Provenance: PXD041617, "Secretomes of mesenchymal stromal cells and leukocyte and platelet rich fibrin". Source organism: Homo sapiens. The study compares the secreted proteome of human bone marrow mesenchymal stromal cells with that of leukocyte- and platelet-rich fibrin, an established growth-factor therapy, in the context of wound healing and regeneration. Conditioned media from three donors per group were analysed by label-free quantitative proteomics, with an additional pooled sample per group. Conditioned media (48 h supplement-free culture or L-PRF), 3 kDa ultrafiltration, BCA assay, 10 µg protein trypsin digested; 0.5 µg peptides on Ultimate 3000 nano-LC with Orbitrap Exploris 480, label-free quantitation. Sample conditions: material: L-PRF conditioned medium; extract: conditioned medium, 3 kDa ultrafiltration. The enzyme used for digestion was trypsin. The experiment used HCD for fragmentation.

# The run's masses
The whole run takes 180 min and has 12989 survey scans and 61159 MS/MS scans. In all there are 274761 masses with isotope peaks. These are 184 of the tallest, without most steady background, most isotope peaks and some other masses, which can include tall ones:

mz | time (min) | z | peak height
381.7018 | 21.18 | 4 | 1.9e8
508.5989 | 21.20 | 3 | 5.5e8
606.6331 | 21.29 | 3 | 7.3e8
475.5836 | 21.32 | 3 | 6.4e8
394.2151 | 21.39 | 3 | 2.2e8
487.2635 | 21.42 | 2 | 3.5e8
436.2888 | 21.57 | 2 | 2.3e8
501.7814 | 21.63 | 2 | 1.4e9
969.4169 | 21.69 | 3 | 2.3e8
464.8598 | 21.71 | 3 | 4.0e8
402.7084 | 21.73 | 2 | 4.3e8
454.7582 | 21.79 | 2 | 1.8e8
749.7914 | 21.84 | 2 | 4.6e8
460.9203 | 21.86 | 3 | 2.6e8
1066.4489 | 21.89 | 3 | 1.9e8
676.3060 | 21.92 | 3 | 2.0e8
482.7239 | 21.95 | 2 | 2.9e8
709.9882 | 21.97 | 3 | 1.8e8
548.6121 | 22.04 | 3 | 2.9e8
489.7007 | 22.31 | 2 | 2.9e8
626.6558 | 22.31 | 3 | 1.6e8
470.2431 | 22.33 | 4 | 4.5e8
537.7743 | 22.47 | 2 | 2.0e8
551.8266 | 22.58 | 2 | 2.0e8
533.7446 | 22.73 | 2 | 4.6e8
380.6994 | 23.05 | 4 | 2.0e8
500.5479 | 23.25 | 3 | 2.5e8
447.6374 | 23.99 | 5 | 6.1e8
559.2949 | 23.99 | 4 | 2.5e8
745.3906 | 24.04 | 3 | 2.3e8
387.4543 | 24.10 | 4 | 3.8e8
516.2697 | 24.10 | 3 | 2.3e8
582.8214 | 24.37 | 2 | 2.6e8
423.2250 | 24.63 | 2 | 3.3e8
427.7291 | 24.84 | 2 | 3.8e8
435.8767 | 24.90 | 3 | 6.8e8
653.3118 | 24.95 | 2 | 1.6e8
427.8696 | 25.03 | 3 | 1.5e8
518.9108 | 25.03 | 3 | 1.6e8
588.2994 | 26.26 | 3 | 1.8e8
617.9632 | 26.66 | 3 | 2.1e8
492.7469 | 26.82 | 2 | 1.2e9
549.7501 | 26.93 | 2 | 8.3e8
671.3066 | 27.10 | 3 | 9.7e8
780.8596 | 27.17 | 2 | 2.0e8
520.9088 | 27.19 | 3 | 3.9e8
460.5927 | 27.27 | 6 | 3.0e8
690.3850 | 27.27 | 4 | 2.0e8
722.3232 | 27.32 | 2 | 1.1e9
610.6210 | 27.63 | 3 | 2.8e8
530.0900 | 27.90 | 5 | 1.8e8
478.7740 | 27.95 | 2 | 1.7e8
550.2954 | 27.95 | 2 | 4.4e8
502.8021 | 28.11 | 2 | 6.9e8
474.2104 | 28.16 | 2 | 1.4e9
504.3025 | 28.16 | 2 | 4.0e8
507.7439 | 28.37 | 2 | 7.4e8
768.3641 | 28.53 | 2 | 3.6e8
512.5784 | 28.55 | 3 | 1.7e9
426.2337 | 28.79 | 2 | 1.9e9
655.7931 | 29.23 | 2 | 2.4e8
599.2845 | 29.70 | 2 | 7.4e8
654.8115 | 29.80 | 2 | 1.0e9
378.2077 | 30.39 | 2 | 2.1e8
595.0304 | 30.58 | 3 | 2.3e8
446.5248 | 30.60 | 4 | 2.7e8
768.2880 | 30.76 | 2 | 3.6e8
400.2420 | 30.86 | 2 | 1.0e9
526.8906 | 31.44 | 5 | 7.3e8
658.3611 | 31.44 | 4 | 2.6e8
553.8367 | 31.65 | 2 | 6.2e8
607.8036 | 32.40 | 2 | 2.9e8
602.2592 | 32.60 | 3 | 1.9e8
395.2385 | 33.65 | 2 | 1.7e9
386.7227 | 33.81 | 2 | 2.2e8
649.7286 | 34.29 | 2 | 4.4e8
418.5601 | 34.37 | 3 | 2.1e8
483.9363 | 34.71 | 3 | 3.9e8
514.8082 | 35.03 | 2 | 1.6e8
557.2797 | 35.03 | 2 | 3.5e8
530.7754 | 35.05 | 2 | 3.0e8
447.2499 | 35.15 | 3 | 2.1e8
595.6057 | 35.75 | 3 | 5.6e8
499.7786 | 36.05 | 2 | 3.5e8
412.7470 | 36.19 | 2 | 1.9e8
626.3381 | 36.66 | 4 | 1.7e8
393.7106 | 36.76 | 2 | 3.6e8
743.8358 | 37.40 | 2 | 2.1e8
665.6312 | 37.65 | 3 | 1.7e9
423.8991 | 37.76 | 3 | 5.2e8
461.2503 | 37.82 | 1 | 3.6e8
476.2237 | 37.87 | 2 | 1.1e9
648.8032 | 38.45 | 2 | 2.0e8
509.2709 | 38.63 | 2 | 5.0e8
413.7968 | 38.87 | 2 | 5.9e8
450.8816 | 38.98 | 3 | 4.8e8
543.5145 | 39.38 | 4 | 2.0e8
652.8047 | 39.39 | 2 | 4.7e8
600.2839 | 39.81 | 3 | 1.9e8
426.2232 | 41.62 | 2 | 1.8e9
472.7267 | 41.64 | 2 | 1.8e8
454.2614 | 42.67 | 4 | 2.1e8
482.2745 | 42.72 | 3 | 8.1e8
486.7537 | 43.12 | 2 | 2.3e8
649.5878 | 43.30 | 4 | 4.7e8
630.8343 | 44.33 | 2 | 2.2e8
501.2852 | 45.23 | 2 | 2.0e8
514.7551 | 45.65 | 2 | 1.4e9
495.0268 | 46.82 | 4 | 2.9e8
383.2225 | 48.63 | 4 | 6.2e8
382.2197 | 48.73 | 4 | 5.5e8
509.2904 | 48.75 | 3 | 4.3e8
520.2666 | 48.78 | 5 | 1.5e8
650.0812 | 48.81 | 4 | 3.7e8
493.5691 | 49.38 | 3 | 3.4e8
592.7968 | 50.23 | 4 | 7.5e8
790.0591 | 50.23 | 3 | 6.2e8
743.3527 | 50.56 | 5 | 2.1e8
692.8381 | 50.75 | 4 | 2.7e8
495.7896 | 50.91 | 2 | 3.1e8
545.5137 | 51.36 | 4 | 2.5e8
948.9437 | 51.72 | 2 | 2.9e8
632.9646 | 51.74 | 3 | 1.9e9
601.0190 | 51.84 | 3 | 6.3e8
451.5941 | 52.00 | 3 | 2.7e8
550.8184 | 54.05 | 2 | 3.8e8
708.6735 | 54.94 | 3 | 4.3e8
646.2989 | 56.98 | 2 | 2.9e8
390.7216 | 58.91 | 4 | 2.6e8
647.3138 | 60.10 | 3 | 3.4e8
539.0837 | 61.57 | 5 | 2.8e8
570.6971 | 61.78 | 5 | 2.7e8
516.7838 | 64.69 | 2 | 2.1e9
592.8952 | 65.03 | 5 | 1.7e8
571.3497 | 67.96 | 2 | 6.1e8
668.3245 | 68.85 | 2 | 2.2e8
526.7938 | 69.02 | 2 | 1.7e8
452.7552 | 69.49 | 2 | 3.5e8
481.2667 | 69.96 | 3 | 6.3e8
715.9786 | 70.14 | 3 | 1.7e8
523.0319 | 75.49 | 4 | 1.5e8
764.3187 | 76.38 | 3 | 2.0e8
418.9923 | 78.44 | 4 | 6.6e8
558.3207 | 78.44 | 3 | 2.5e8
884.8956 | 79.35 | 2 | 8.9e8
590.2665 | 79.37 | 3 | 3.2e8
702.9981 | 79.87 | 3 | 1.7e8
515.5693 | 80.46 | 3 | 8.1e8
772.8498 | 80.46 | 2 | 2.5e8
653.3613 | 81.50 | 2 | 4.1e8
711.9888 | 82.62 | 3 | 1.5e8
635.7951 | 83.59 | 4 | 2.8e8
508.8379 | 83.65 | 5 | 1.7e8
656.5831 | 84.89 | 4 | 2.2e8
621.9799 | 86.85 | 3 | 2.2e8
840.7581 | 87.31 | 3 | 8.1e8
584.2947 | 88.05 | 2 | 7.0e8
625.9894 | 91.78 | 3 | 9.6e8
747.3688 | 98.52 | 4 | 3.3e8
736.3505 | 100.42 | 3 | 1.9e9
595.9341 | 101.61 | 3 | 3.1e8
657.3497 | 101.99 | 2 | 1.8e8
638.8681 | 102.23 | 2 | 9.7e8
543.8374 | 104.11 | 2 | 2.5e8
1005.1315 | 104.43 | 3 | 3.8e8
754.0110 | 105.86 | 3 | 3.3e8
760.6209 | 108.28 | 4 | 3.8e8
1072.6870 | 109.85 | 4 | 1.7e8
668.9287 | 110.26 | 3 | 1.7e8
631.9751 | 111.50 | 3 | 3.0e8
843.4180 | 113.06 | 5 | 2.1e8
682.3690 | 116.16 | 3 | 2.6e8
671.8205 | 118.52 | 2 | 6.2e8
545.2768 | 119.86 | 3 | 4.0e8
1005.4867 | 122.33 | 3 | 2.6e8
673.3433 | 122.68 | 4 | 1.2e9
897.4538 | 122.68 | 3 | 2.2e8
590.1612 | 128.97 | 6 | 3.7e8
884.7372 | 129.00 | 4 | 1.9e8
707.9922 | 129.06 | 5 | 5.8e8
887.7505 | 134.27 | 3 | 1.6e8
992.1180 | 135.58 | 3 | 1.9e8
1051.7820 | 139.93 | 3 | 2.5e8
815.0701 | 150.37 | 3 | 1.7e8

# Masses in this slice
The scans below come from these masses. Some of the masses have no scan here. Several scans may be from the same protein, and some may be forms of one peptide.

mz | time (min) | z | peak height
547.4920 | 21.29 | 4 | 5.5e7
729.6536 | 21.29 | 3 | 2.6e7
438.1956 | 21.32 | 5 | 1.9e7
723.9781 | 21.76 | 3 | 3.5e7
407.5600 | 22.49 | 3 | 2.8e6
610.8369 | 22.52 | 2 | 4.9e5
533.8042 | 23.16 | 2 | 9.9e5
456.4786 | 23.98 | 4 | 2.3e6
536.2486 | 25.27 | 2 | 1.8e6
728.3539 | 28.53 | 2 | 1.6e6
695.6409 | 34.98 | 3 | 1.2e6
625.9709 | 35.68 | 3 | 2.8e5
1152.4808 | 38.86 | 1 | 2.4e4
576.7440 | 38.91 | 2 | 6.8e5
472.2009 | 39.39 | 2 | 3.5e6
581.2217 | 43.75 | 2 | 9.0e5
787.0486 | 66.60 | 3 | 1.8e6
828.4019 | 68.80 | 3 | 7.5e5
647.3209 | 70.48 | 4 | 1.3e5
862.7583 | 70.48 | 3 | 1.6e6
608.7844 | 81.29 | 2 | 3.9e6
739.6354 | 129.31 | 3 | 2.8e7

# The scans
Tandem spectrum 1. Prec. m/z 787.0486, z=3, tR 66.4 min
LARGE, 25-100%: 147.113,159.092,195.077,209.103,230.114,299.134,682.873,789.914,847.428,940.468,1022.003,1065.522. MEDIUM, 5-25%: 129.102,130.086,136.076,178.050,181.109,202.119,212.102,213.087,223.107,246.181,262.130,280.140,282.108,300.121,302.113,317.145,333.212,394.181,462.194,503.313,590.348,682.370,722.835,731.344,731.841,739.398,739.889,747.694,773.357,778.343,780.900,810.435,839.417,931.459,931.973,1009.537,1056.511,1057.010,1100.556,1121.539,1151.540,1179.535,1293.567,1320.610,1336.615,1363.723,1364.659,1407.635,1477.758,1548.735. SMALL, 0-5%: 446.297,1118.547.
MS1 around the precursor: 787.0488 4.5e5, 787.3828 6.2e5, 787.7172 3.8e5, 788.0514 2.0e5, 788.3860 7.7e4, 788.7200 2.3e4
Explained peaks: 147.113 is y1; 246.181 is y2; 333.212 is y3; 446.297 is y4; 503.313 is y5; 590.348 is y6; 810.435 is y8; 1009.537 is y10; 1363.723 is y13; 682.370 is y13(2+); 1477.758 is y14; 739.398 is y14(2+); 789.914 is y15(2+); 847.428 is y16(2+); 940.468 is y17(2+); 1022.003 is y18(2+); 1065.522 is y19(2+); 230.114 is b2; 317.145 is b3; 129.102 is y1-H2O; 130.086 is y1-NH3; 780.900 is y15-H2O(2+); 931.459 is y17-H2O(2+); 1056.511 is y19-H2O(2+); 1057.010 is y19-NH3(2+); 212.102 is b2-H2O; 213.087 is b2-NH3; 299.134 is b3-H2O; 300.121 is b3-NH3; 462.194 is b4-H2O; 202.119 is a2; 302.113 is int(WD); 136.076 is immonium Y; 159.092 is immonium W; 682.873 is y13(2+)+i
Candidate: TQSYWDTNPTRAQGYSGLSVK
Confidence: almost certain

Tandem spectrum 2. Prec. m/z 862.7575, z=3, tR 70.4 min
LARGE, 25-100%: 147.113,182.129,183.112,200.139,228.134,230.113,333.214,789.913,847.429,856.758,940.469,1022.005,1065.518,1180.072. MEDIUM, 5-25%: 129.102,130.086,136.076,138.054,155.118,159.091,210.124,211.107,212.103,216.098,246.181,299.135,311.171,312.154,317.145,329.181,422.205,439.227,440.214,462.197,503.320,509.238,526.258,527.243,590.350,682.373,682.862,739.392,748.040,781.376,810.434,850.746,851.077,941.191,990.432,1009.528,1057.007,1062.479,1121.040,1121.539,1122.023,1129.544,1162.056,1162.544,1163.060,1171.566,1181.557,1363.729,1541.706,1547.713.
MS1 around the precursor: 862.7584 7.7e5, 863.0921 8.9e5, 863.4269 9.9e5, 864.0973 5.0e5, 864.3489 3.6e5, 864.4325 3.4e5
Compared with scan 1, this peptide measures about 227.13 Da heavier. The peaks in common include scan 1's y13, y13(2+), y14(2+), y15(2+), y16(2+), y17(2+), y18(2+) and y19(2+).
Explained peaks: 147.113 is y1; 246.181 is y2; 333.214 is y3; 503.320 is y5; 590.350 is y6; 810.434 is y8; 1009.528 is y10; 1363.729 is y13; 682.373 is y13(2+); 739.392 is y14(2+); 789.913 is y15(2+); 847.429 is y16(2+); 940.469 is y17(2+); 1022.005 is y18(2+); 1065.518 is y19(2+); 1129.544 is y20(2+); 1180.072 is y21(2+); 228.134 is b2; 329.181 is b3; 129.102 is y1-H2O; 130.086 is y1-NH3; 1057.007 is y19-NH3(2+); 1121.040 is y20-NH3(2+); 1171.566 is y21-NH3(2+); 210.124 is b2-H2O; 211.107 is b2-NH3; 311.171 is b3-H2O; 312.154 is b3-NH3; 439.227 is b4-H2O; 440.214 is b4-NH3; 526.258 is b5-H2O; 527.243 is b5-NH3; 990.432 is b8-H2O; 1062.479 is b19-NH3(2+); 1162.544 is b21-NH3(2+); 200.139 is a2; 856.758 is precursor-H2O(3+); 212.103 is int(NP); 216.098 is int(QS); 230.113 is int(TQ); 299.135 is int(TQS-H2O); 317.145 is int(TQS); 136.076 is immonium Y; 159.091 is immonium W; 1121.539 is y20-NH3(2+)+i
Candidate: QVTQSYWDTNPTRAQGYSGLSVK
Confidence: almost certain

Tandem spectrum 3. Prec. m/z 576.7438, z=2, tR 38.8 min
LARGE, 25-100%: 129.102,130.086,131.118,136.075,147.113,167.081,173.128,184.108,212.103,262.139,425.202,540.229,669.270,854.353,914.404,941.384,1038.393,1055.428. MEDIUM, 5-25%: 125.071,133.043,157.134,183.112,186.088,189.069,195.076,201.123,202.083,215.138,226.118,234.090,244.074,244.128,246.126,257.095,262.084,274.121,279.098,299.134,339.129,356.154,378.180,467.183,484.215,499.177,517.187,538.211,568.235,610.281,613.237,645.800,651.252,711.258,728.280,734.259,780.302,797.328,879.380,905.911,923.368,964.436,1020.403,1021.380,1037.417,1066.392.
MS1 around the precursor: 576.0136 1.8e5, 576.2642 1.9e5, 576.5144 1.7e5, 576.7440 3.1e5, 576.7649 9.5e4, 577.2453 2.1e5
Explained peaks: 147.113 is y1; 262.139 is y2; 425.202 is y3; 540.229 is y4; 669.270 is y5; 797.328 is y6; 854.353 is y7; 941.384 is y8; 1055.428 is y9; 212.103 is b2; 299.134 is b3; 356.154 is b4; 484.215 is b5; 728.280 is b7; 129.102 is y1-H2O; 130.086 is y1-NH3; 244.128 is y2-H2O; 780.302 is y6-NH3; 923.368 is y8-H2O; 1037.417 is y9-H2O; 1038.393 is y9-NH3; 195.076 is b2-NH3; 339.129 is b4-NH3; 467.183 is b5-NH3; 711.258 is b7-NH3; 184.108 is a2; 568.235 is precursor-NH3(2+); 186.088 is int(GQ); 202.083 is int(NS); 279.098 is int(DY); 136.075 is immonium Y
Candidate: PNSGQEDYDK
Confidence: almost certain

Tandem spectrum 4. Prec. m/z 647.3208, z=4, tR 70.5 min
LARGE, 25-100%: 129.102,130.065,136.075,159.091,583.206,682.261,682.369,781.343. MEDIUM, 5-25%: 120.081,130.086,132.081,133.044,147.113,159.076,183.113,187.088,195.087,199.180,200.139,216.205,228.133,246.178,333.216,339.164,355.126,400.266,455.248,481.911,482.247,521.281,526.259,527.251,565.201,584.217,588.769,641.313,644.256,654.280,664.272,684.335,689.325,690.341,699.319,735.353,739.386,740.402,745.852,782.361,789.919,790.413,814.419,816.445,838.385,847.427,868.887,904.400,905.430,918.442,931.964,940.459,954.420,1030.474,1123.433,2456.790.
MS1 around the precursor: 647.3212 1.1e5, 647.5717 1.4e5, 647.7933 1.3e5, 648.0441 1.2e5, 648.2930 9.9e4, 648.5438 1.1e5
Same neutral mass as scan 2, in a different charge state and at about the same time. The peaks in common include scan 2's y1, y2, y3, y13(2+), y14(2+), y15(2+), y16(2+) and y17(2+).
Explained peaks: 147.113 is y1; 246.178 is y2; 333.216 is y3; 682.369 is y13(2+); 455.248 is y13(3+); 739.386 is y14(2+); 789.919 is y15(2+); 847.427 is y16(2+); 940.459 is y17(2+); 228.133 is b2; 129.102 is y1-H2O; 130.086 is y1-NH3; 931.964 is y17-NH3(2+); 526.259 is b5-H2O; 527.251 is b5-NH3; 689.325 is b6-H2O; 200.139 is a2; 136.075 is immonium Y; 159.091 is immonium W; 790.413 is y15(2+)+i
Candidate: QVTQSYWDTNPTRAQGYSGLSVK
Confidence: highly likely

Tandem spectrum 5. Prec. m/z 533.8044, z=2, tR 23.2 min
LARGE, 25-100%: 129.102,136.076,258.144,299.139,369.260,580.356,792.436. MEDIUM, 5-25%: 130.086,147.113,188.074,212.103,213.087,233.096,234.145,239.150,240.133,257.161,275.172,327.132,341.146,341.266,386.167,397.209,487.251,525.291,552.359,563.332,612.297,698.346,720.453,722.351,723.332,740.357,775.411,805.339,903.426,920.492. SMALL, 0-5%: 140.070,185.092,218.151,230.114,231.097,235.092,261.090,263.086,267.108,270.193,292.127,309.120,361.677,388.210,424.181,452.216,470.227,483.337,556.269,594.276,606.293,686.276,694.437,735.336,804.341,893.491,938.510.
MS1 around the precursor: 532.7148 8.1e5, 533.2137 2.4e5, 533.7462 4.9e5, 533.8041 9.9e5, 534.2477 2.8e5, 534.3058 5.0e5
Explained peaks: 147.113 is y1; 275.172 is y2; 487.251 is y4; 698.346 is y6; 270.193 is b2; 369.260 is b3; 580.356 is b5; 792.436 is b7; 920.492 is b8; 129.102 is y1-H2O; 130.086 is y1-NH3; 257.161 is y2-H2O; 258.144 is y2-NH3; 470.227 is y4-NH3; 563.332 is b5-NH3; 775.411 is b7-NH3; 388.210 is b7-NH3(2+); 341.266 is a3; 552.359 is a5; 525.291 is precursor-NH3(2+); 185.092 is int(PD-CO); 212.103 is int(PN); 213.087 is int(PD); 327.132 is int(NPD); 341.146 is int(PDQ); 424.181 is int(PNPD)
Candidate: RLVPNPDQK
Confidence: almost certain

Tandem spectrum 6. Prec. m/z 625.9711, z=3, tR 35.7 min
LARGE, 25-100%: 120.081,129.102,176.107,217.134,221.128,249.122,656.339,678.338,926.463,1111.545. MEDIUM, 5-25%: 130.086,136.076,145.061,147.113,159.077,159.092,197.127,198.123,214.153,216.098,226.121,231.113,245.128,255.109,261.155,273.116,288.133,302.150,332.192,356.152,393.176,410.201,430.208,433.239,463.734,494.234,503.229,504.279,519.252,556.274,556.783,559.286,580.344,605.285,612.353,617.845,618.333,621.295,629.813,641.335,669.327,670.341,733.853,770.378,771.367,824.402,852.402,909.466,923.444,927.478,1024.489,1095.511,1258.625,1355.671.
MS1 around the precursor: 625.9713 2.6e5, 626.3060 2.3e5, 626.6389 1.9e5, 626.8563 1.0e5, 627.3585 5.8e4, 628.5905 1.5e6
Explained peaks: 147.113 is y1; 261.155 is y2; 332.192 is y3; 433.239 is y4; 504.279 is y5; 641.335 is y6; 770.378 is y7; 926.463 is y9; 463.734 is y9(2+); 1111.545 is y11; 556.274 is y11(2+); 1258.625 is y12; 629.813 is y12(2+); 1355.671 is y13; 678.338 is y13(2+); 249.122 is b2; 393.176 is b4; 129.102 is y1-H2O; 130.086 is y1-NH3; 519.252 is y10-NH3(2+); 621.295 is y12-NH3(2+); 669.327 is y13-H2O(2+); 733.853 is y14-NH3(2+); 231.113 is b2-H2O; 288.133 is b3-H2O; 503.229 is b5-H2O; 221.128 is a2; 145.061 is int(GS); 159.077 is int(TG); 216.098 is int(SQ); 217.134 is int(PF-CO); 245.128 is int(PF); 302.150 is int(PFG); 430.208 is int(QPFG); 120.081 is immonium F
Candidate: FTGSQPFGQGVEHATANK
Confidence: almost certain

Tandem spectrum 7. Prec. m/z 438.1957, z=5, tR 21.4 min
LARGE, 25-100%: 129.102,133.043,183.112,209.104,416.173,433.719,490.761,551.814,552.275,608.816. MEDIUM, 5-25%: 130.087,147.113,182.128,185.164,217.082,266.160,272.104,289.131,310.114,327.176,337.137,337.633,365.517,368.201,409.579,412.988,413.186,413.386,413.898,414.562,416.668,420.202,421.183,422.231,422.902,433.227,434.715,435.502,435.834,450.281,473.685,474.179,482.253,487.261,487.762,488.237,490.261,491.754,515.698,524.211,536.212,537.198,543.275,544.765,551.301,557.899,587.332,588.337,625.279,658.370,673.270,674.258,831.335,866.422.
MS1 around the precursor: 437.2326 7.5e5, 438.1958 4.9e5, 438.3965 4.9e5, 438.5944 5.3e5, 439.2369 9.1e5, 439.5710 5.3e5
Explained peaks: 147.113 is y1; 421.183 is y3; 536.212 is y4; 673.270 is y5; 337.137 is y5(2+); 831.335 is y7; 416.173 is y7(2+); 473.685 is y8(2+); 524.211 is y9(2+); 435.502 is y11(3+); 557.899 is y14(3+); 490.761 is b8(2+); 129.102 is y1-H2O; 130.087 is y1-NH3; 515.698 is y9-NH3(2+); 866.422 is b7-NH3; 433.227 is b7-H2O(2+); 433.719 is b7-NH3(2+); 368.201 is int(PRN); 133.043 is immonium C(cam); 435.834 is y11(3+)+i
Candidate: QVC(+57.02)KPRNPC(+57.02)TDGTHDC(+57.02)NK
Confidence: almost certain

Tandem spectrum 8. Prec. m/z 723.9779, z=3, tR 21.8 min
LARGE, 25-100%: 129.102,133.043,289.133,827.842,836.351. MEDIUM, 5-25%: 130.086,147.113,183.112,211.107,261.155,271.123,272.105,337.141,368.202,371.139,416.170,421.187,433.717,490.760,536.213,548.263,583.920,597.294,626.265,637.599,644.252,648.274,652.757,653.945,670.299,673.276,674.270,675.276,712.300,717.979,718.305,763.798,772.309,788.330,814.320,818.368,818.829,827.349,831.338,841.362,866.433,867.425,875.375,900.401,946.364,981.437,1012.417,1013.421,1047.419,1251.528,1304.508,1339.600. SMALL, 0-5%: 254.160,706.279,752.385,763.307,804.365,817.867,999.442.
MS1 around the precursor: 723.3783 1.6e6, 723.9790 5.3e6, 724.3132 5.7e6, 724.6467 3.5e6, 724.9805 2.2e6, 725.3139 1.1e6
Against scan 7, the neutral mass is about 17.03 Da lighter. Recurring here: that scan's y1, y3, y4, y5, y5(2+), y7 and y7(2+).
Explained peaks: 147.113 is y1; 261.155 is y2; 421.187 is y3; 536.213 is y4; 673.276 is y5; 337.141 is y5(2+); 831.338 is y7; 416.170 is y7(2+); 946.364 is y8; 1047.419 is y9; 1304.508 is y11; 652.757 is y11(2+); 836.351 is y14(2+); 900.401 is y15(2+); 653.945 is y16(3+); 211.107 is b2; 371.139 is b3; 752.385 is b6; 866.433 is b7; 433.717 is b7(2+); 1339.600 is b11; 670.299 is b11(2+); 817.867 is b14(2+); 875.375 is b15(2+); 1012.417 is b17(2+); 129.102 is y1-H2O; 130.086 is y1-NH3; 814.320 is y7-NH3; 644.252 is y11-NH3(2+); 827.349 is y14-H2O(2+); 827.842 is y14-NH3(2+); 183.112 is a2; 717.979 is precursor-H2O(3+); 718.305 is precursor-NH3(3+); 254.160 is int(PR); 289.133 is int(C(+57.02)K); 368.202 is int(PRN); 133.043 is immonium C(cam); 818.368 is b14(2+)+i
Candidate: (-17.03)-QVC(+57.02)KPRNPC(+57.02)TDGTHDC(+57.02)NK
Confidence: almost certain

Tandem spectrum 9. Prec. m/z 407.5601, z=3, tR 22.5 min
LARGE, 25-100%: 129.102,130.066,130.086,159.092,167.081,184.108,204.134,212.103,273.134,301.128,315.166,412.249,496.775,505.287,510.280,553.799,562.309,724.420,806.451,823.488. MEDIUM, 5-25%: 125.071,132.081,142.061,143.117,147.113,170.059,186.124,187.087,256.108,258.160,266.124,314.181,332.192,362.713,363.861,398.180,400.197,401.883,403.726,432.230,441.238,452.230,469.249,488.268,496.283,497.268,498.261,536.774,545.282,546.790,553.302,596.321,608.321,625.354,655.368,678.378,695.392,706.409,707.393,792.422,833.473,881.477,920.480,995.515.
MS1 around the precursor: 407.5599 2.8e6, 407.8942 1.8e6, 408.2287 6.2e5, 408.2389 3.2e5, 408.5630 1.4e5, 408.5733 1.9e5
Explained peaks: 147.113 is y1; 204.134 is y2; 332.192 is y3; 469.249 is y4; 625.354 is y5; 724.420 is y6; 362.713 is y6(2+); 823.488 is y7; 412.249 is y7(2+); 505.287 is y8(2+); 562.309 is y9(2+); 212.103 is b2; 398.180 is b3; 596.321 is b5; 129.102 is y1-H2O; 130.086 is y1-NH3; 186.124 is y2-H2O; 314.181 is y3-H2O; 315.166 is y3-NH3; 608.321 is y5-NH3; 707.393 is y6-NH3; 496.775 is y8-NH3(2+); 553.799 is y9-NH3(2+); 184.108 is a2; 401.883 is precursor-NH3(3+); 266.124 is int(HQ); 273.134 is int(NW-CO); 301.128 is int(NW); 400.197 is int(NWV); 159.092 is immonium W
Candidate: PNWVVRHQGK
Confidence: almost certain

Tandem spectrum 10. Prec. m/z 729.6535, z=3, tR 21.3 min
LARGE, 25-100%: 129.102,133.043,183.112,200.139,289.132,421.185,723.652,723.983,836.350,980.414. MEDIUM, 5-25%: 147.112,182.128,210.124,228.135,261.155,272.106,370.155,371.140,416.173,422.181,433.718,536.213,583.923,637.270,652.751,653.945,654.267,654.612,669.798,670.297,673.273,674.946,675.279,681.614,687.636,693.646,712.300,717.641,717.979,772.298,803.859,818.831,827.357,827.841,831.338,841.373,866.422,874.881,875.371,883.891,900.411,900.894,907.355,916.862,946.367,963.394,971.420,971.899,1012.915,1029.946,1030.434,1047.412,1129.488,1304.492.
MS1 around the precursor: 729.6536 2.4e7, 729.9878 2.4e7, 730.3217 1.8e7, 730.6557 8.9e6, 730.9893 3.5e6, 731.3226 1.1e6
Same neutral mass as scan 7, in a different charge state and at about the same time. Recurring here: scan 7's y1, y3, y4, y5, y7 and y7(2+).
Explained peaks: 147.112 is y1; 261.155 is y2; 421.185 is y3; 536.213 is y4; 673.273 is y5; 831.338 is y7; 416.173 is y7(2+); 946.367 is y8; 1047.412 is y9; 1304.492 is y11; 652.751 is y11(2+); 836.350 is y14(2+); 980.414 is y16(2+); 653.945 is y16(3+); 1029.946 is y17(2+); 228.135 is b2; 883.891 is b15(2+); 129.102 is y1-H2O; 827.841 is y14-NH3(2+); 971.899 is y16-NH3(2+); 210.124 is b2-H2O; 370.155 is b3-H2O; 371.140 is b3-NH3; 866.422 is b7-NH3; 433.718 is b7-NH3(2+); 669.798 is b11-H2O(2+); 670.297 is b11-NH3(2+); 874.881 is b15-H2O(2+); 875.371 is b15-NH3(2+); 200.139 is a2; 723.652 is precursor-H2O(3+); 723.983 is precursor-NH3(3+); 289.132 is int(C(+57.02)K); 133.043 is immonium C(cam)
Candidate: QVC(+57.02)KPRNPC(+57.02)TDGTHDC(+57.02)NK
Confidence: almost certain

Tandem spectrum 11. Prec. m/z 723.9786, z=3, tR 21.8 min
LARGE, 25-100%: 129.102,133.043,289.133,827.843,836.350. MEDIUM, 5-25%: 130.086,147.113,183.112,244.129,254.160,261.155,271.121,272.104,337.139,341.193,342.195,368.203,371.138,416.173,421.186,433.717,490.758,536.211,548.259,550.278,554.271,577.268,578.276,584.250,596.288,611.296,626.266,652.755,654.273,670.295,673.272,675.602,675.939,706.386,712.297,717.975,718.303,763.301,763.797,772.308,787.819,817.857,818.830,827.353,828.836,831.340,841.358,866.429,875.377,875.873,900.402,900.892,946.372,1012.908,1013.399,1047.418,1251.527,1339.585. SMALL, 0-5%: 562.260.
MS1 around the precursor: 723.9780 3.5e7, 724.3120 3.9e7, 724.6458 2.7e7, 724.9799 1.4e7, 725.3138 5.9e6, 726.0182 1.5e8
Same precursor as scan 8 and at about the same time. Shared peaks include scan 8's y5(2+), y7, y7(2+), y8, y9, y11(2+), y14(2+) and y15(2+).
Explained peaks: 147.113 is y1; 261.155 is y2; 421.186 is y3; 536.211 is y4; 673.272 is y5; 337.139 is y5(2+); 831.340 is y7; 416.173 is y7(2+); 946.372 is y8; 1047.418 is y9; 652.755 is y11(2+); 787.819 is y13(2+); 836.350 is y14(2+); 900.402 is y15(2+); 371.138 is b3; 596.288 is b5; 866.429 is b7; 433.717 is b7(2+); 562.260 is b9(2+); 1339.585 is b11; 670.295 is b11(2+); 817.857 is b14(2+); 875.377 is b15(2+); 129.102 is y1-H2O; 130.086 is y1-NH3; 244.129 is y2-NH3; 827.353 is y14-H2O(2+); 827.843 is y14-NH3(2+); 578.276 is b5-H2O; 183.112 is a2; 717.975 is precursor-H2O(3+); 718.303 is precursor-NH3(3+); 254.160 is int(PR); 289.133 is int(C(+57.02)K); 368.203 is int(PRN); 133.043 is immonium C(cam); 875.873 is b15(2+)+i
Candidate: (-17.03)-QVC(+57.02)KPRNPC(+57.02)TDGTHDC(+57.02)NK
Confidence: almost certain

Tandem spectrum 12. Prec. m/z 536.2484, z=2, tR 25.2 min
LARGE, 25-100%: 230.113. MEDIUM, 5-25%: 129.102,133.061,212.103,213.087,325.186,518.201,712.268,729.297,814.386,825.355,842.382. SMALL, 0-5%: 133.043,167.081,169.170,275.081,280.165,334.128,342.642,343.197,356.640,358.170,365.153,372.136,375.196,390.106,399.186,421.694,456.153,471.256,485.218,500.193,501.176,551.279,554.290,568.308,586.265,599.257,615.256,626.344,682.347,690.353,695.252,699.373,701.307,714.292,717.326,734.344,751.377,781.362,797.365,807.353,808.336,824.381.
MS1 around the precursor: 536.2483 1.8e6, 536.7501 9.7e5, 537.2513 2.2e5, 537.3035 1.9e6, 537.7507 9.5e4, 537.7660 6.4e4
Explained peaks: 133.061 is y1; 230.113 is y2; 343.197 is y3; 554.290 is y5; 358.170 is b3; 518.201 is b4; 615.256 is b5; 729.297 is b6; 365.153 is b6(2+); 842.382 is b7; 421.694 is b7(2+); 212.103 is y2-H2O; 213.087 is y2-NH3; 325.186 is y3-H2O; 500.193 is b4-H2O; 501.176 is b4-NH3; 712.268 is b6-NH3; 356.640 is b6-NH3(2+); 825.355 is b7-NH3; 701.307 is a6; 814.386 is a7; 275.081 is int(NC(+57.02)); 372.136 is int(NC(+57.02)P); 390.106 is int(DNC(+57.02)); 485.218 is int(C(+57.02)PNL); 133.043 is immonium C(cam)
Candidate: KDNC(+57.02)PNLPN
Confidence: almost certain

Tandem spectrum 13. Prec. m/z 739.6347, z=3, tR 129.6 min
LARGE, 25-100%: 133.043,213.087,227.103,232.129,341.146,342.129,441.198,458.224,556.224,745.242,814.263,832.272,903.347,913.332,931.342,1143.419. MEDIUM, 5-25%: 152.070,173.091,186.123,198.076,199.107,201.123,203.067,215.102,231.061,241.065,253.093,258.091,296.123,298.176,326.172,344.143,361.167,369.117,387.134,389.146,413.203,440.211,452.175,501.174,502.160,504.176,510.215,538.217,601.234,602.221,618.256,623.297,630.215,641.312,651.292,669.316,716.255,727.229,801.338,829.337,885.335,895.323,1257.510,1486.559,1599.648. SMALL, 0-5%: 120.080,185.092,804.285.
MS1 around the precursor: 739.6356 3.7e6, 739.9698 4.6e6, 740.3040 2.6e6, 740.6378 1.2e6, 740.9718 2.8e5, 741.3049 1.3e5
Explained peaks: 232.129 is y2; 361.167 is y3; 458.224 is y4; 618.256 is y5; 231.061 is b2; 630.215 is b5; 745.242 is b6; 832.272 is b7; 931.342 is b8; 1143.419 is b10; 1486.559 is b13; 1599.648 is b14; 215.102 is y2-NH3; 344.143 is y3-NH3; 440.211 is y4-H2O; 441.198 is y4-NH3; 601.234 is y5-NH3; 829.337 is y7-NH3; 727.229 is b6-H2O; 814.263 is b7-H2O; 913.332 is b8-H2O; 203.067 is a2; 602.221 is a5; 903.347 is a8; 185.092 is int(PD-CO); 199.107 is int(PE-CO); 213.087 is int(PD); 227.103 is int(PE); 253.093 is int(DH); 258.091 is int(C(+57.02)P); 326.172 is int(PDI); 341.146 is int(PEN); 387.134 is int(C(+57.02)PE); 389.146 is int(DIC(+57.02)); 501.174 is int(C(+57.02)PEN); 504.176 is int(DDIC(+57.02)); 556.224 is int(PDIDD); 120.080 is immonium F; 133.043 is immonium C(cam)
Candidate: DDFDHDSVPDIDDIC(+57.02)PENV
Confidence: almost certain

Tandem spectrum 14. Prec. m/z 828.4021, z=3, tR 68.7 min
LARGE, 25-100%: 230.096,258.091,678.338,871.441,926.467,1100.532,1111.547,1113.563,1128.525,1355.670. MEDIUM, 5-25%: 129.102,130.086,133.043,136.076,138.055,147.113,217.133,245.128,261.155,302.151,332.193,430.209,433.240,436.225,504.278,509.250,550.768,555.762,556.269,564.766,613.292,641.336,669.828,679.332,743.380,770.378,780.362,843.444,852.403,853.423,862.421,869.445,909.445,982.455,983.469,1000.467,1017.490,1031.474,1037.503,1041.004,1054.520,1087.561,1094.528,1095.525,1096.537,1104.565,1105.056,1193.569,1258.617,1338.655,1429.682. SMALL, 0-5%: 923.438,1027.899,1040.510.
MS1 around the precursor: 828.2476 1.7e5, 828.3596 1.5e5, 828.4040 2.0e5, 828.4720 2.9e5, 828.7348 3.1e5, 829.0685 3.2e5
Against scan 6, the neutral mass is about 607.29 Da heavier. Shared peaks include that scan's y5, y6, y7, y9, y11, y12, y13 and y13(2+). Moved by the same mass: scan 6's b4 to 1000.467 (b9 here).
Explained peaks: 147.113 is y1; 261.155 is y2; 332.193 is y3; 433.240 is y4; 504.278 is y5; 641.336 is y6; 770.378 is y7; 869.445 is y8; 926.467 is y9; 1054.520 is y10; 1111.547 is y11; 1258.617 is y12; 1355.670 is y13; 678.338 is y13(2+); 1113.563 is y21(2+); 1193.569 is y22(2+); 258.091 is b2; 1000.467 is b9; 1128.525 is b10; 564.766 is b10(2+); 613.292 is b11(2+); 129.102 is y1-H2O; 130.086 is y1-NH3; 909.445 is y9-NH3; 1037.503 is y10-NH3; 1094.528 is y11-NH3; 1338.655 is y13-NH3; 669.828 is y13-NH3(2+); 982.455 is b9-H2O; 555.762 is b10-H2O(2+); 230.096 is a2; 1100.532 is a10; 217.133 is int(PF-CO); 245.128 is int(PF); 302.151 is int(PFG); 430.209 is int(QPFG); 133.043 is immonium C(cam); 1095.525 is y11-NH3+i; 1096.537 is y11-NH3+2i
Candidate: PC(+57.02)PPRFTGSQPFGQGVEHATANK
Confidence: almost certain

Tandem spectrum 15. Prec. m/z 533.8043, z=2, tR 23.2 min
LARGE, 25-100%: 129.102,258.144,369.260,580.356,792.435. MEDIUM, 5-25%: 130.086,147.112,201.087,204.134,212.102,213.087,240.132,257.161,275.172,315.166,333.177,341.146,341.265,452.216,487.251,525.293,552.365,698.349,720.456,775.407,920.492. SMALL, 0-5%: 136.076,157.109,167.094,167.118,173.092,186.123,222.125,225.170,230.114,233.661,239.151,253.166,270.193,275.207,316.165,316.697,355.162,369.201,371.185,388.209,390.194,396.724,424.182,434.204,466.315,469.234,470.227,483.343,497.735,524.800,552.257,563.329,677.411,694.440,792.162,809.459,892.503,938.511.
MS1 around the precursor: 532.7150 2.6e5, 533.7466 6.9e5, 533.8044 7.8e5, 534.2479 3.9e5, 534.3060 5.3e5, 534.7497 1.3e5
Same precursor as scan 5 and at about the same time. Recurring here: that scan's b3, b5, b7, b8, y1, y2, y4 and y6.
Explained peaks: 147.112 is y1; 275.172 is y2; 390.194 is y3; 487.251 is y4; 698.349 is y6; 270.193 is b2; 369.260 is b3; 466.315 is b4; 233.661 is b4(2+); 580.356 is b5; 677.411 is b6; 792.435 is b7; 396.724 is b7(2+); 920.492 is b8; 129.102 is y1-H2O; 130.086 is y1-NH3; 257.161 is y2-H2O; 258.144 is y2-NH3; 469.234 is y4-H2O; 470.227 is y4-NH3; 253.166 is b2-NH3; 563.329 is b5-NH3; 775.407 is b7-NH3; 388.209 is b7-NH3(2+); 341.265 is a3; 552.365 is a5; 892.503 is a8; 524.800 is precursor-H2O(2+); 525.293 is precursor-NH3(2+); 212.102 is int(PN); 213.087 is int(PD); 341.146 is int(PDQ); 424.182 is int(PNPD)
Candidate: RLVPNPDQK
Confidence: almost certain

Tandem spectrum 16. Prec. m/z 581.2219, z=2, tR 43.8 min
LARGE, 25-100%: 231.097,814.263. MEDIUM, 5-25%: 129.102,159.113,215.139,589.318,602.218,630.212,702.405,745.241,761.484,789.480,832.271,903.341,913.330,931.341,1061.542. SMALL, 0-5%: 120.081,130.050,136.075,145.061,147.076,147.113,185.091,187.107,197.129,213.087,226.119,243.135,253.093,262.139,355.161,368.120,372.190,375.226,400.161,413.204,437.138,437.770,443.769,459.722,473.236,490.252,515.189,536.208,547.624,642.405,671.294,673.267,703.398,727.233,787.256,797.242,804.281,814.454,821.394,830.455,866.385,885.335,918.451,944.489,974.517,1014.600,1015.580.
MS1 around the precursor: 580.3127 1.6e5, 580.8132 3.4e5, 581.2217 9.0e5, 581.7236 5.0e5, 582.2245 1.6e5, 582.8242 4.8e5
Compared with scan 13, this peptide measures about 1055.45 Da lighter. Shared peaks include scan 13's b5, b6, b7 and b8.
Explained peaks: 231.097 is y2; 630.212 is b5; 745.241 is b6; 832.271 is b7; 931.341 is b8; 213.087 is y2-H2O; 727.233 is b6-H2O; 814.263 is b7-H2O; 913.330 is b8-H2O; 602.218 is a5; 804.281 is a7; 903.341 is a8; 159.113 is int(SV-CO); 187.107 is int(SV); 197.129 is int(VP); 253.093 is int(DH); 368.120 is int(DHD); 400.161 is int(FDH); 515.189 is int(DFDH); 120.081 is immonium F
Candidate: DDFDHDSVPD
Confidence: more likely than not

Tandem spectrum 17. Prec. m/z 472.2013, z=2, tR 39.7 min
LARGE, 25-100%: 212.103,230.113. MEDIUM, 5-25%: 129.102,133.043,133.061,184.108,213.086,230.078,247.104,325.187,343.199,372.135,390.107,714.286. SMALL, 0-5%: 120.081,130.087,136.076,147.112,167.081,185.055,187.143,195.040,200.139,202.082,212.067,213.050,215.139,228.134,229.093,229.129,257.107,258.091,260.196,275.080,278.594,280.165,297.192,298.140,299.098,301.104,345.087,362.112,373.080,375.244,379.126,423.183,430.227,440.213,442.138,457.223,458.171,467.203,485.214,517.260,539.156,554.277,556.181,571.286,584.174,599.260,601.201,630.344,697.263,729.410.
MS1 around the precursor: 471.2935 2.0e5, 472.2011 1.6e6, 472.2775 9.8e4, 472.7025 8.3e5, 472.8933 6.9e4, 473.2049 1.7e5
Compared with scan 12, this peptide measures about 128.09 Da lighter. Recurring here: that scan's y1, y2 and y3. Shifted by that mass: that scan's b3 to 230.078 (b2 here), b4 to 390.107 (b3 here), b6 to 601.201 (b5 here), b7 to 714.286 (b6 here).
Explained peaks: 133.061 is y1; 230.113 is y2; 343.199 is y3; 230.078 is b2; 390.107 is b3; 601.201 is b5; 714.286 is b6; 212.103 is y2-H2O; 213.086 is y2-NH3; 325.187 is y3-H2O; 440.213 is y4-NH3; 212.067 is b2-H2O; 213.050 is b2-NH3; 373.080 is b3-NH3; 584.174 is b5-NH3; 697.263 is b6-NH3; 202.082 is a2; 362.112 is a3; 200.139 is int(NL-CO); 228.134 is int(NL); 258.091 is int(C(+57.02)P); 275.080 is int(NC(+57.02)); 372.135 is int(NC(+57.02)P); 485.214 is int(C(+57.02)PNL); 133.043 is immonium C(cam)
Candidate: DNC(+57.02)PNLPN
Confidence: almost certain

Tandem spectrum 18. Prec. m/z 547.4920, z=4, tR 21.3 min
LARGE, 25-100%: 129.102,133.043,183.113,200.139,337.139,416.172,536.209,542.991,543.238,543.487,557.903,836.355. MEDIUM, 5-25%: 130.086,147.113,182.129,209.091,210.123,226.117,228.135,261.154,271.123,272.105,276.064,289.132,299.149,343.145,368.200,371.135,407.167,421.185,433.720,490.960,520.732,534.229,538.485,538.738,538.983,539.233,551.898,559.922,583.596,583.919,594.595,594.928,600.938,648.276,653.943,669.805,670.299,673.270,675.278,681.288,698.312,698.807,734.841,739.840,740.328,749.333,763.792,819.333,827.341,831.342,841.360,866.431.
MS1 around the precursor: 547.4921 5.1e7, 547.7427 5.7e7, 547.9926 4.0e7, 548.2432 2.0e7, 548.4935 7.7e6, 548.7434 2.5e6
The same neutral mass as scan 10, at another charge and at about the same time. The peaks in common include scan 10's y2, y3, y4, y5, y7, y7(2+), y14(2+) and y16(3+).
Explained peaks: 147.113 is y1; 261.154 is y2; 421.185 is y3; 536.209 is y4; 673.270 is y5; 337.139 is y5(2+); 831.342 is y7; 416.172 is y7(2+); 836.355 is y14(2+); 557.903 is y14(3+); 653.943 is y16(3+); 228.135 is b2; 129.102 is y1-H2O; 130.086 is y1-NH3; 407.167 is y7-H2O(2+); 827.341 is y14-H2O(2+); 210.123 is b2-H2O; 371.135 is b3-NH3; 866.431 is b7-NH3; 433.720 is b7-NH3(2+); 669.805 is b11-H2O(2+); 670.299 is b11-NH3(2+); 698.312 is b12-H2O(2+); 698.807 is b12-NH3(2+); 749.333 is b13-NH3(2+); 200.139 is a2; 542.991 is precursor-H2O(4+); 543.238 is precursor-NH3(4+); 276.064 is int(DC(+57.02)); 289.132 is int(C(+57.02)K); 368.200 is int(PRN); 133.043 is immonium C(cam); 543.487 is precursor-NH3(4+)+i
Candidate: QVC(+57.02)KPRNPC(+57.02)TDGTHDC(+57.02)NK
Confidence: highly likely

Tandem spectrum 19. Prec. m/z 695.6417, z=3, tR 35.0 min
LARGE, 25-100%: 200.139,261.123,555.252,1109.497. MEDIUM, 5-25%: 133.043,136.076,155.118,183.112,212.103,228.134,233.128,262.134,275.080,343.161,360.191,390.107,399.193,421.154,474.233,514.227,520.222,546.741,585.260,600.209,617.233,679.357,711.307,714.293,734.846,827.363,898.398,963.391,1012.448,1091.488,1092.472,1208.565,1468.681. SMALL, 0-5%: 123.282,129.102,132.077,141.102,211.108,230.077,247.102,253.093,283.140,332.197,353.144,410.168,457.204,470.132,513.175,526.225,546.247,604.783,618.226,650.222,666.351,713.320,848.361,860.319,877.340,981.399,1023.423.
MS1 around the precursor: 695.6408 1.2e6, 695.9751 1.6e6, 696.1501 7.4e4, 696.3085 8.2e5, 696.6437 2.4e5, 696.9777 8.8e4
Explained peaks: 399.193 is y3; 514.227 is y4; 585.260 is y5; 713.320 is y6; 827.363 is y7; 898.398 is y8; 1012.448 is y9; 1109.497 is y10; 555.252 is y10(2+); 1208.565 is y11; 604.783 is y11(2+); 1468.681 is y13; 734.846 is y13(2+); 228.134 is b2; 343.161 is b3; 457.204 is b4; 617.233 is b5; 714.293 is b6; 877.340 is b7; 129.102 is y1-H2O; 1091.488 is y10-H2O; 1092.472 is y10-NH3; 546.247 is y10-H2O(2+); 546.741 is y10-NH3(2+); 211.108 is b2-NH3; 600.209 is b5-NH3; 860.319 is b7-NH3; 200.139 is a2; 212.103 is int(PN); 230.077 is int(DN); 233.128 is int(PY-CO); 253.093 is int(DH); 261.123 is int(PY); 275.080 is int(NC(+57.02)); 283.140 is int(PNA); 360.191 is int(PYV); 390.107 is int(DNC(+57.02)); 421.154 is int(C(+57.02)PY); 474.233 is int(YVPN); 520.222 is int(C(+57.02)PYV); 133.043 is immonium C(cam); 136.076 is immonium Y
Candidate: NLDNC(+57.02)PYVPNANQADHDK
Confidence: almost certain

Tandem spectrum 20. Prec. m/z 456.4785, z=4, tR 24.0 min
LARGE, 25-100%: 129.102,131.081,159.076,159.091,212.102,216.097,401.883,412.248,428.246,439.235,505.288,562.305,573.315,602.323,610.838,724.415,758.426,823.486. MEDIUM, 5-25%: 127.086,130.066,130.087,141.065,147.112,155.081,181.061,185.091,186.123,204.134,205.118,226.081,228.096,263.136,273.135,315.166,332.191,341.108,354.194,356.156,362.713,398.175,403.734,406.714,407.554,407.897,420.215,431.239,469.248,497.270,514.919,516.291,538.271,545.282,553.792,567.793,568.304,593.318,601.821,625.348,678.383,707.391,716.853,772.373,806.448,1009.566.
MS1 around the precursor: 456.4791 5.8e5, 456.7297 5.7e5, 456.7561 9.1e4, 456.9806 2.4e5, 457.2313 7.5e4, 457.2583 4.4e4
Relative to scan 9, the neutral mass is about 602.23 Da heavier. Recurring here: scan 9's y4, y5, y6, y6(2+), y7, y7(2+), y8(2+) and y9(2+).
Explained peaks: 147.112 is y1; 204.134 is y2; 332.191 is y3; 469.248 is y4; 625.348 is y5; 724.415 is y6; 362.713 is y6(2+); 823.486 is y7; 412.248 is y7(2+); 1009.566 is y8; 505.288 is y8(2+); 562.305 is y9(2+); 610.838 is y10(2+); 407.554 is y10(3+); 159.076 is b2; 129.102 is y1-H2O; 130.087 is y1-NH3; 186.123 is y2-H2O; 315.166 is y3-NH3; 707.391 is y6-NH3; 354.194 is y6-NH3(2+); 806.448 is y7-NH3; 403.734 is y7-NH3(2+); 553.792 is y9-NH3(2+); 602.323 is y10-NH3(2+); 716.853 is y12-NH3(2+); 141.065 is b2-H2O; 228.096 is b3-H2O; 356.156 is b4-H2O; 131.081 is a2; 212.102 is int(PN); 216.097 is int(SQ); 159.091 is immonium W
Candidate: GTSQNDPNWVVRHQGK
Confidence: almost certain

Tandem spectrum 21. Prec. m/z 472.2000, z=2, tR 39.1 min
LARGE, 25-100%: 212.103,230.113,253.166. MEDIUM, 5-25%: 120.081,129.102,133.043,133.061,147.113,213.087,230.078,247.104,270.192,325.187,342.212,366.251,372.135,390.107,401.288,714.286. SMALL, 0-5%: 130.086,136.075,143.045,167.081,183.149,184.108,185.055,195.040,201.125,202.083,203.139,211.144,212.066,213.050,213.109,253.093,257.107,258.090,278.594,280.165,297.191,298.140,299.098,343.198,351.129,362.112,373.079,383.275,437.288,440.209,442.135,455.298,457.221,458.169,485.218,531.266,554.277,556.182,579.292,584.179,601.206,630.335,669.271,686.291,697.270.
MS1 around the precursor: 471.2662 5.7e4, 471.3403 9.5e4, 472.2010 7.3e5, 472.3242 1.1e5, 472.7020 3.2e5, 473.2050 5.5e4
Same precursor as scan 17. Shared peaks include scan 17's b2, b3, b5, b6, y1, y2 and y3.
Explained peaks: 133.061 is y1; 230.113 is y2; 343.198 is y3; 230.078 is b2; 390.107 is b3; 601.206 is b5; 714.286 is b6; 212.103 is y2-H2O; 213.087 is y2-NH3; 325.187 is y3-H2O; 440.209 is y4-NH3; 212.066 is b2-H2O; 213.050 is b2-NH3; 373.079 is b3-NH3; 584.179 is b5-NH3; 202.083 is a2; 362.112 is a3; 686.291 is a6; 183.149 is int(LP-CO); 211.144 is int(LP); 258.090 is int(C(+57.02)P); 372.135 is int(NC(+57.02)P); 485.218 is int(C(+57.02)PNL); 133.043 is immonium C(cam)
Candidate: DNC(+57.02)PNLPN
Confidence: almost certain

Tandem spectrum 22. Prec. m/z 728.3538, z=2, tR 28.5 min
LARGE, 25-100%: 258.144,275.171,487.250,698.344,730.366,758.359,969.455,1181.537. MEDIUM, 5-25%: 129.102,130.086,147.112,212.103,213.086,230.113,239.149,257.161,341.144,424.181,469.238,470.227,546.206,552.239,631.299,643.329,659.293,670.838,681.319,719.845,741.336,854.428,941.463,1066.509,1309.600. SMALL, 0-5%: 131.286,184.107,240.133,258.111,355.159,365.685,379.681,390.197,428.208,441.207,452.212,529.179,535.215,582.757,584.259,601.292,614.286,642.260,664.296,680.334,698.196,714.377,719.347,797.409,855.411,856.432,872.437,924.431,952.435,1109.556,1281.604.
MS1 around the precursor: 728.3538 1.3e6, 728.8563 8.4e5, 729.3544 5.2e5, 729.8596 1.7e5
Relative to scan 5, the neutral mass is about 389.10 Da heavier. Recurring here: that scan's y1, y2, y4 and y6. Moved by the same mass: scan 5's b2 to 659.293 (b5 here), b3 to 758.359 (b6 here), b5 to 969.455 (b8 here), b7 to 1181.537 (b10 here), b8 to 1309.600 (b11 here).
Explained peaks: 147.112 is y1; 275.171 is y2; 390.197 is y3; 487.250 is y4; 601.292 is y5; 698.344 is y6; 797.409 is y7; 670.838 is y11(2+); 546.206 is b4; 659.293 is b5; 758.359 is b6; 379.681 is b6(2+); 855.411 is b7; 428.208 is b7(2+); 969.455 is b8; 1066.509 is b9; 1181.537 is b10; 1309.600 is b11; 129.102 is y1-H2O; 130.086 is y1-NH3; 257.161 is y2-H2O; 258.144 is y2-NH3; 469.238 is y4-H2O; 470.227 is y4-NH3; 584.259 is y5-NH3; 680.334 is y6-H2O; 681.319 is y6-NH3; 529.179 is b4-NH3; 642.260 is b5-NH3; 741.336 is b6-NH3; 952.435 is b8-NH3; 582.757 is b10-NH3(2+); 631.299 is a5; 730.366 is a6; 941.463 is a8; 1281.604 is a11; 719.347 is precursor-H2O(2+); 719.845 is precursor-NH3(2+); 184.107 is int(PN-CO); 212.103 is int(PN); 213.086 is int(PD); 341.144 is int(PDQ); 424.181 is int(PNPD); 552.239 is int(PNPDQ)
Candidate: DNC(+57.02)RLVPNPDQK
Confidence: almost certain

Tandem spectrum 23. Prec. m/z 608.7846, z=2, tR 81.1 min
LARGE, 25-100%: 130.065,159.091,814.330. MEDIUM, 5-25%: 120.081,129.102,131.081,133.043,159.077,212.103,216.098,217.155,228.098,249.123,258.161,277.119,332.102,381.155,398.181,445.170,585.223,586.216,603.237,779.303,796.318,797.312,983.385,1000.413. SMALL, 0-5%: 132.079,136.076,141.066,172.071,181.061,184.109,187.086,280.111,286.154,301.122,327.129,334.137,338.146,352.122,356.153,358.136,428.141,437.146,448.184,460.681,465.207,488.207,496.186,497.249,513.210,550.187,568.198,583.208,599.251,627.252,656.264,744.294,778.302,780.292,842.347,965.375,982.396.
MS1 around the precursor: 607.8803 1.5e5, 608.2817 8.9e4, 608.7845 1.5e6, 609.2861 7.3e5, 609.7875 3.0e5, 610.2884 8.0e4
Explained peaks: 217.155 is y2; 159.077 is b2; 488.207 is b5; 603.237 is b6; 814.330 is b8; 1000.413 is b9; 141.066 is b2-H2O; 228.098 is b3-H2O; 356.153 is b4-H2O; 585.223 is b6-H2O; 586.216 is b6-NH3; 796.318 is b8-H2O; 797.312 is b8-NH3; 982.396 is b9-H2O; 983.385 is b9-NH3; 131.081 is a2; 184.109 is int(PN-CO); 212.103 is int(PN); 216.098 is int(SQ); 258.161 is int(WV-CO); 286.154 is int(WV); 327.129 is int(NDP); 358.136 is int(QND); 398.181 is int(PNW); 445.170 is int(SQND); 497.249 is int(PNWV); 513.210 is int(DPNW); 159.091 is immonium W
Candidate: GTSQNDPNWVV
Confidence: almost certain

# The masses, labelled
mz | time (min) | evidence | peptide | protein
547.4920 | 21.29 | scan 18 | QVC(+57.02)KPRNPC(+57.02)TDGTHDC(+57.02)NK | THBS1
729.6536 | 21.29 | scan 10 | QVC(+57.02)KPRNPC(+57.02)TDGTHDC(+57.02)NK | THBS1
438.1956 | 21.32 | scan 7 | QVC(+57.02)KPRNPC(+57.02)TDGTHDC(+57.02)NK | THBS1
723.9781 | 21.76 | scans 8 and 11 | (-17.03)-QVC(+57.02)KPRNPC(+57.02)TDGTHDC(+57.02)NK | THBS1
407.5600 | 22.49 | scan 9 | PNWVVRHQGK | THBS1
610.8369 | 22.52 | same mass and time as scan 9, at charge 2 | PNWVVRHQGK | THBS1
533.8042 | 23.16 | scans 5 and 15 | RLVPNPDQK | THBS1
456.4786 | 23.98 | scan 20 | GTSQNDPNWVVRHQGK | THBS1
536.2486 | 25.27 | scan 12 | KDNC(+57.02)PNLPN | THBS1
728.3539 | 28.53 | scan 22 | DNC(+57.02)RLVPNPDQK | THBS1
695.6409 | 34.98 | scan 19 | NLDNC(+57.02)PYVPNANQADHDK | THBS1
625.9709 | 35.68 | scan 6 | FTGSQPFGQGVEHATANK | THBS1
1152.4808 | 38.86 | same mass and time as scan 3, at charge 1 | PNSGQEDYDK | THBS1
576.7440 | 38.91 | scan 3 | PNSGQEDYDK | THBS1
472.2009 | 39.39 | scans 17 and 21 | DNC(+57.02)PNLPN | THBS1
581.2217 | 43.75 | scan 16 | DDFDHDSVPD (uncertain) | THBS1, if the peptide is right
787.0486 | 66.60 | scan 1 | TQSYWDTNPTRAQGYSGLSVK | THBS1
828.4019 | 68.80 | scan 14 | PC(+57.02)PPRFTGSQPFGQGVEHATANK | THBS1
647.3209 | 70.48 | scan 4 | QVTQSYWDTNPTRAQGYSGLSVK | THBS1
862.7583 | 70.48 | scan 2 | QVTQSYWDTNPTRAQGYSGLSVK | THBS1
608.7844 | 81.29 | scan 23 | GTSQNDPNWVV | THBS1
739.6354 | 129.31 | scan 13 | DDFDHDSVPDIDDIC(+57.02)PENV | THBS1

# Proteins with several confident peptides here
- Scans 1, 2, 3, 4, 5, 6, 7, 8, 9, 10, 11, 12, 13, 14, 15, 17, 18, 19, 20, 21, 22 and 23: 15 peptides of Thrombospondin-1 (THBS1, P07996). These scans cover residues 619-659, 715-731, 870-887, 908-919, 932-950, 969-984 and 1042-1064 of its 1170 residues. Scan 16 may belong here too.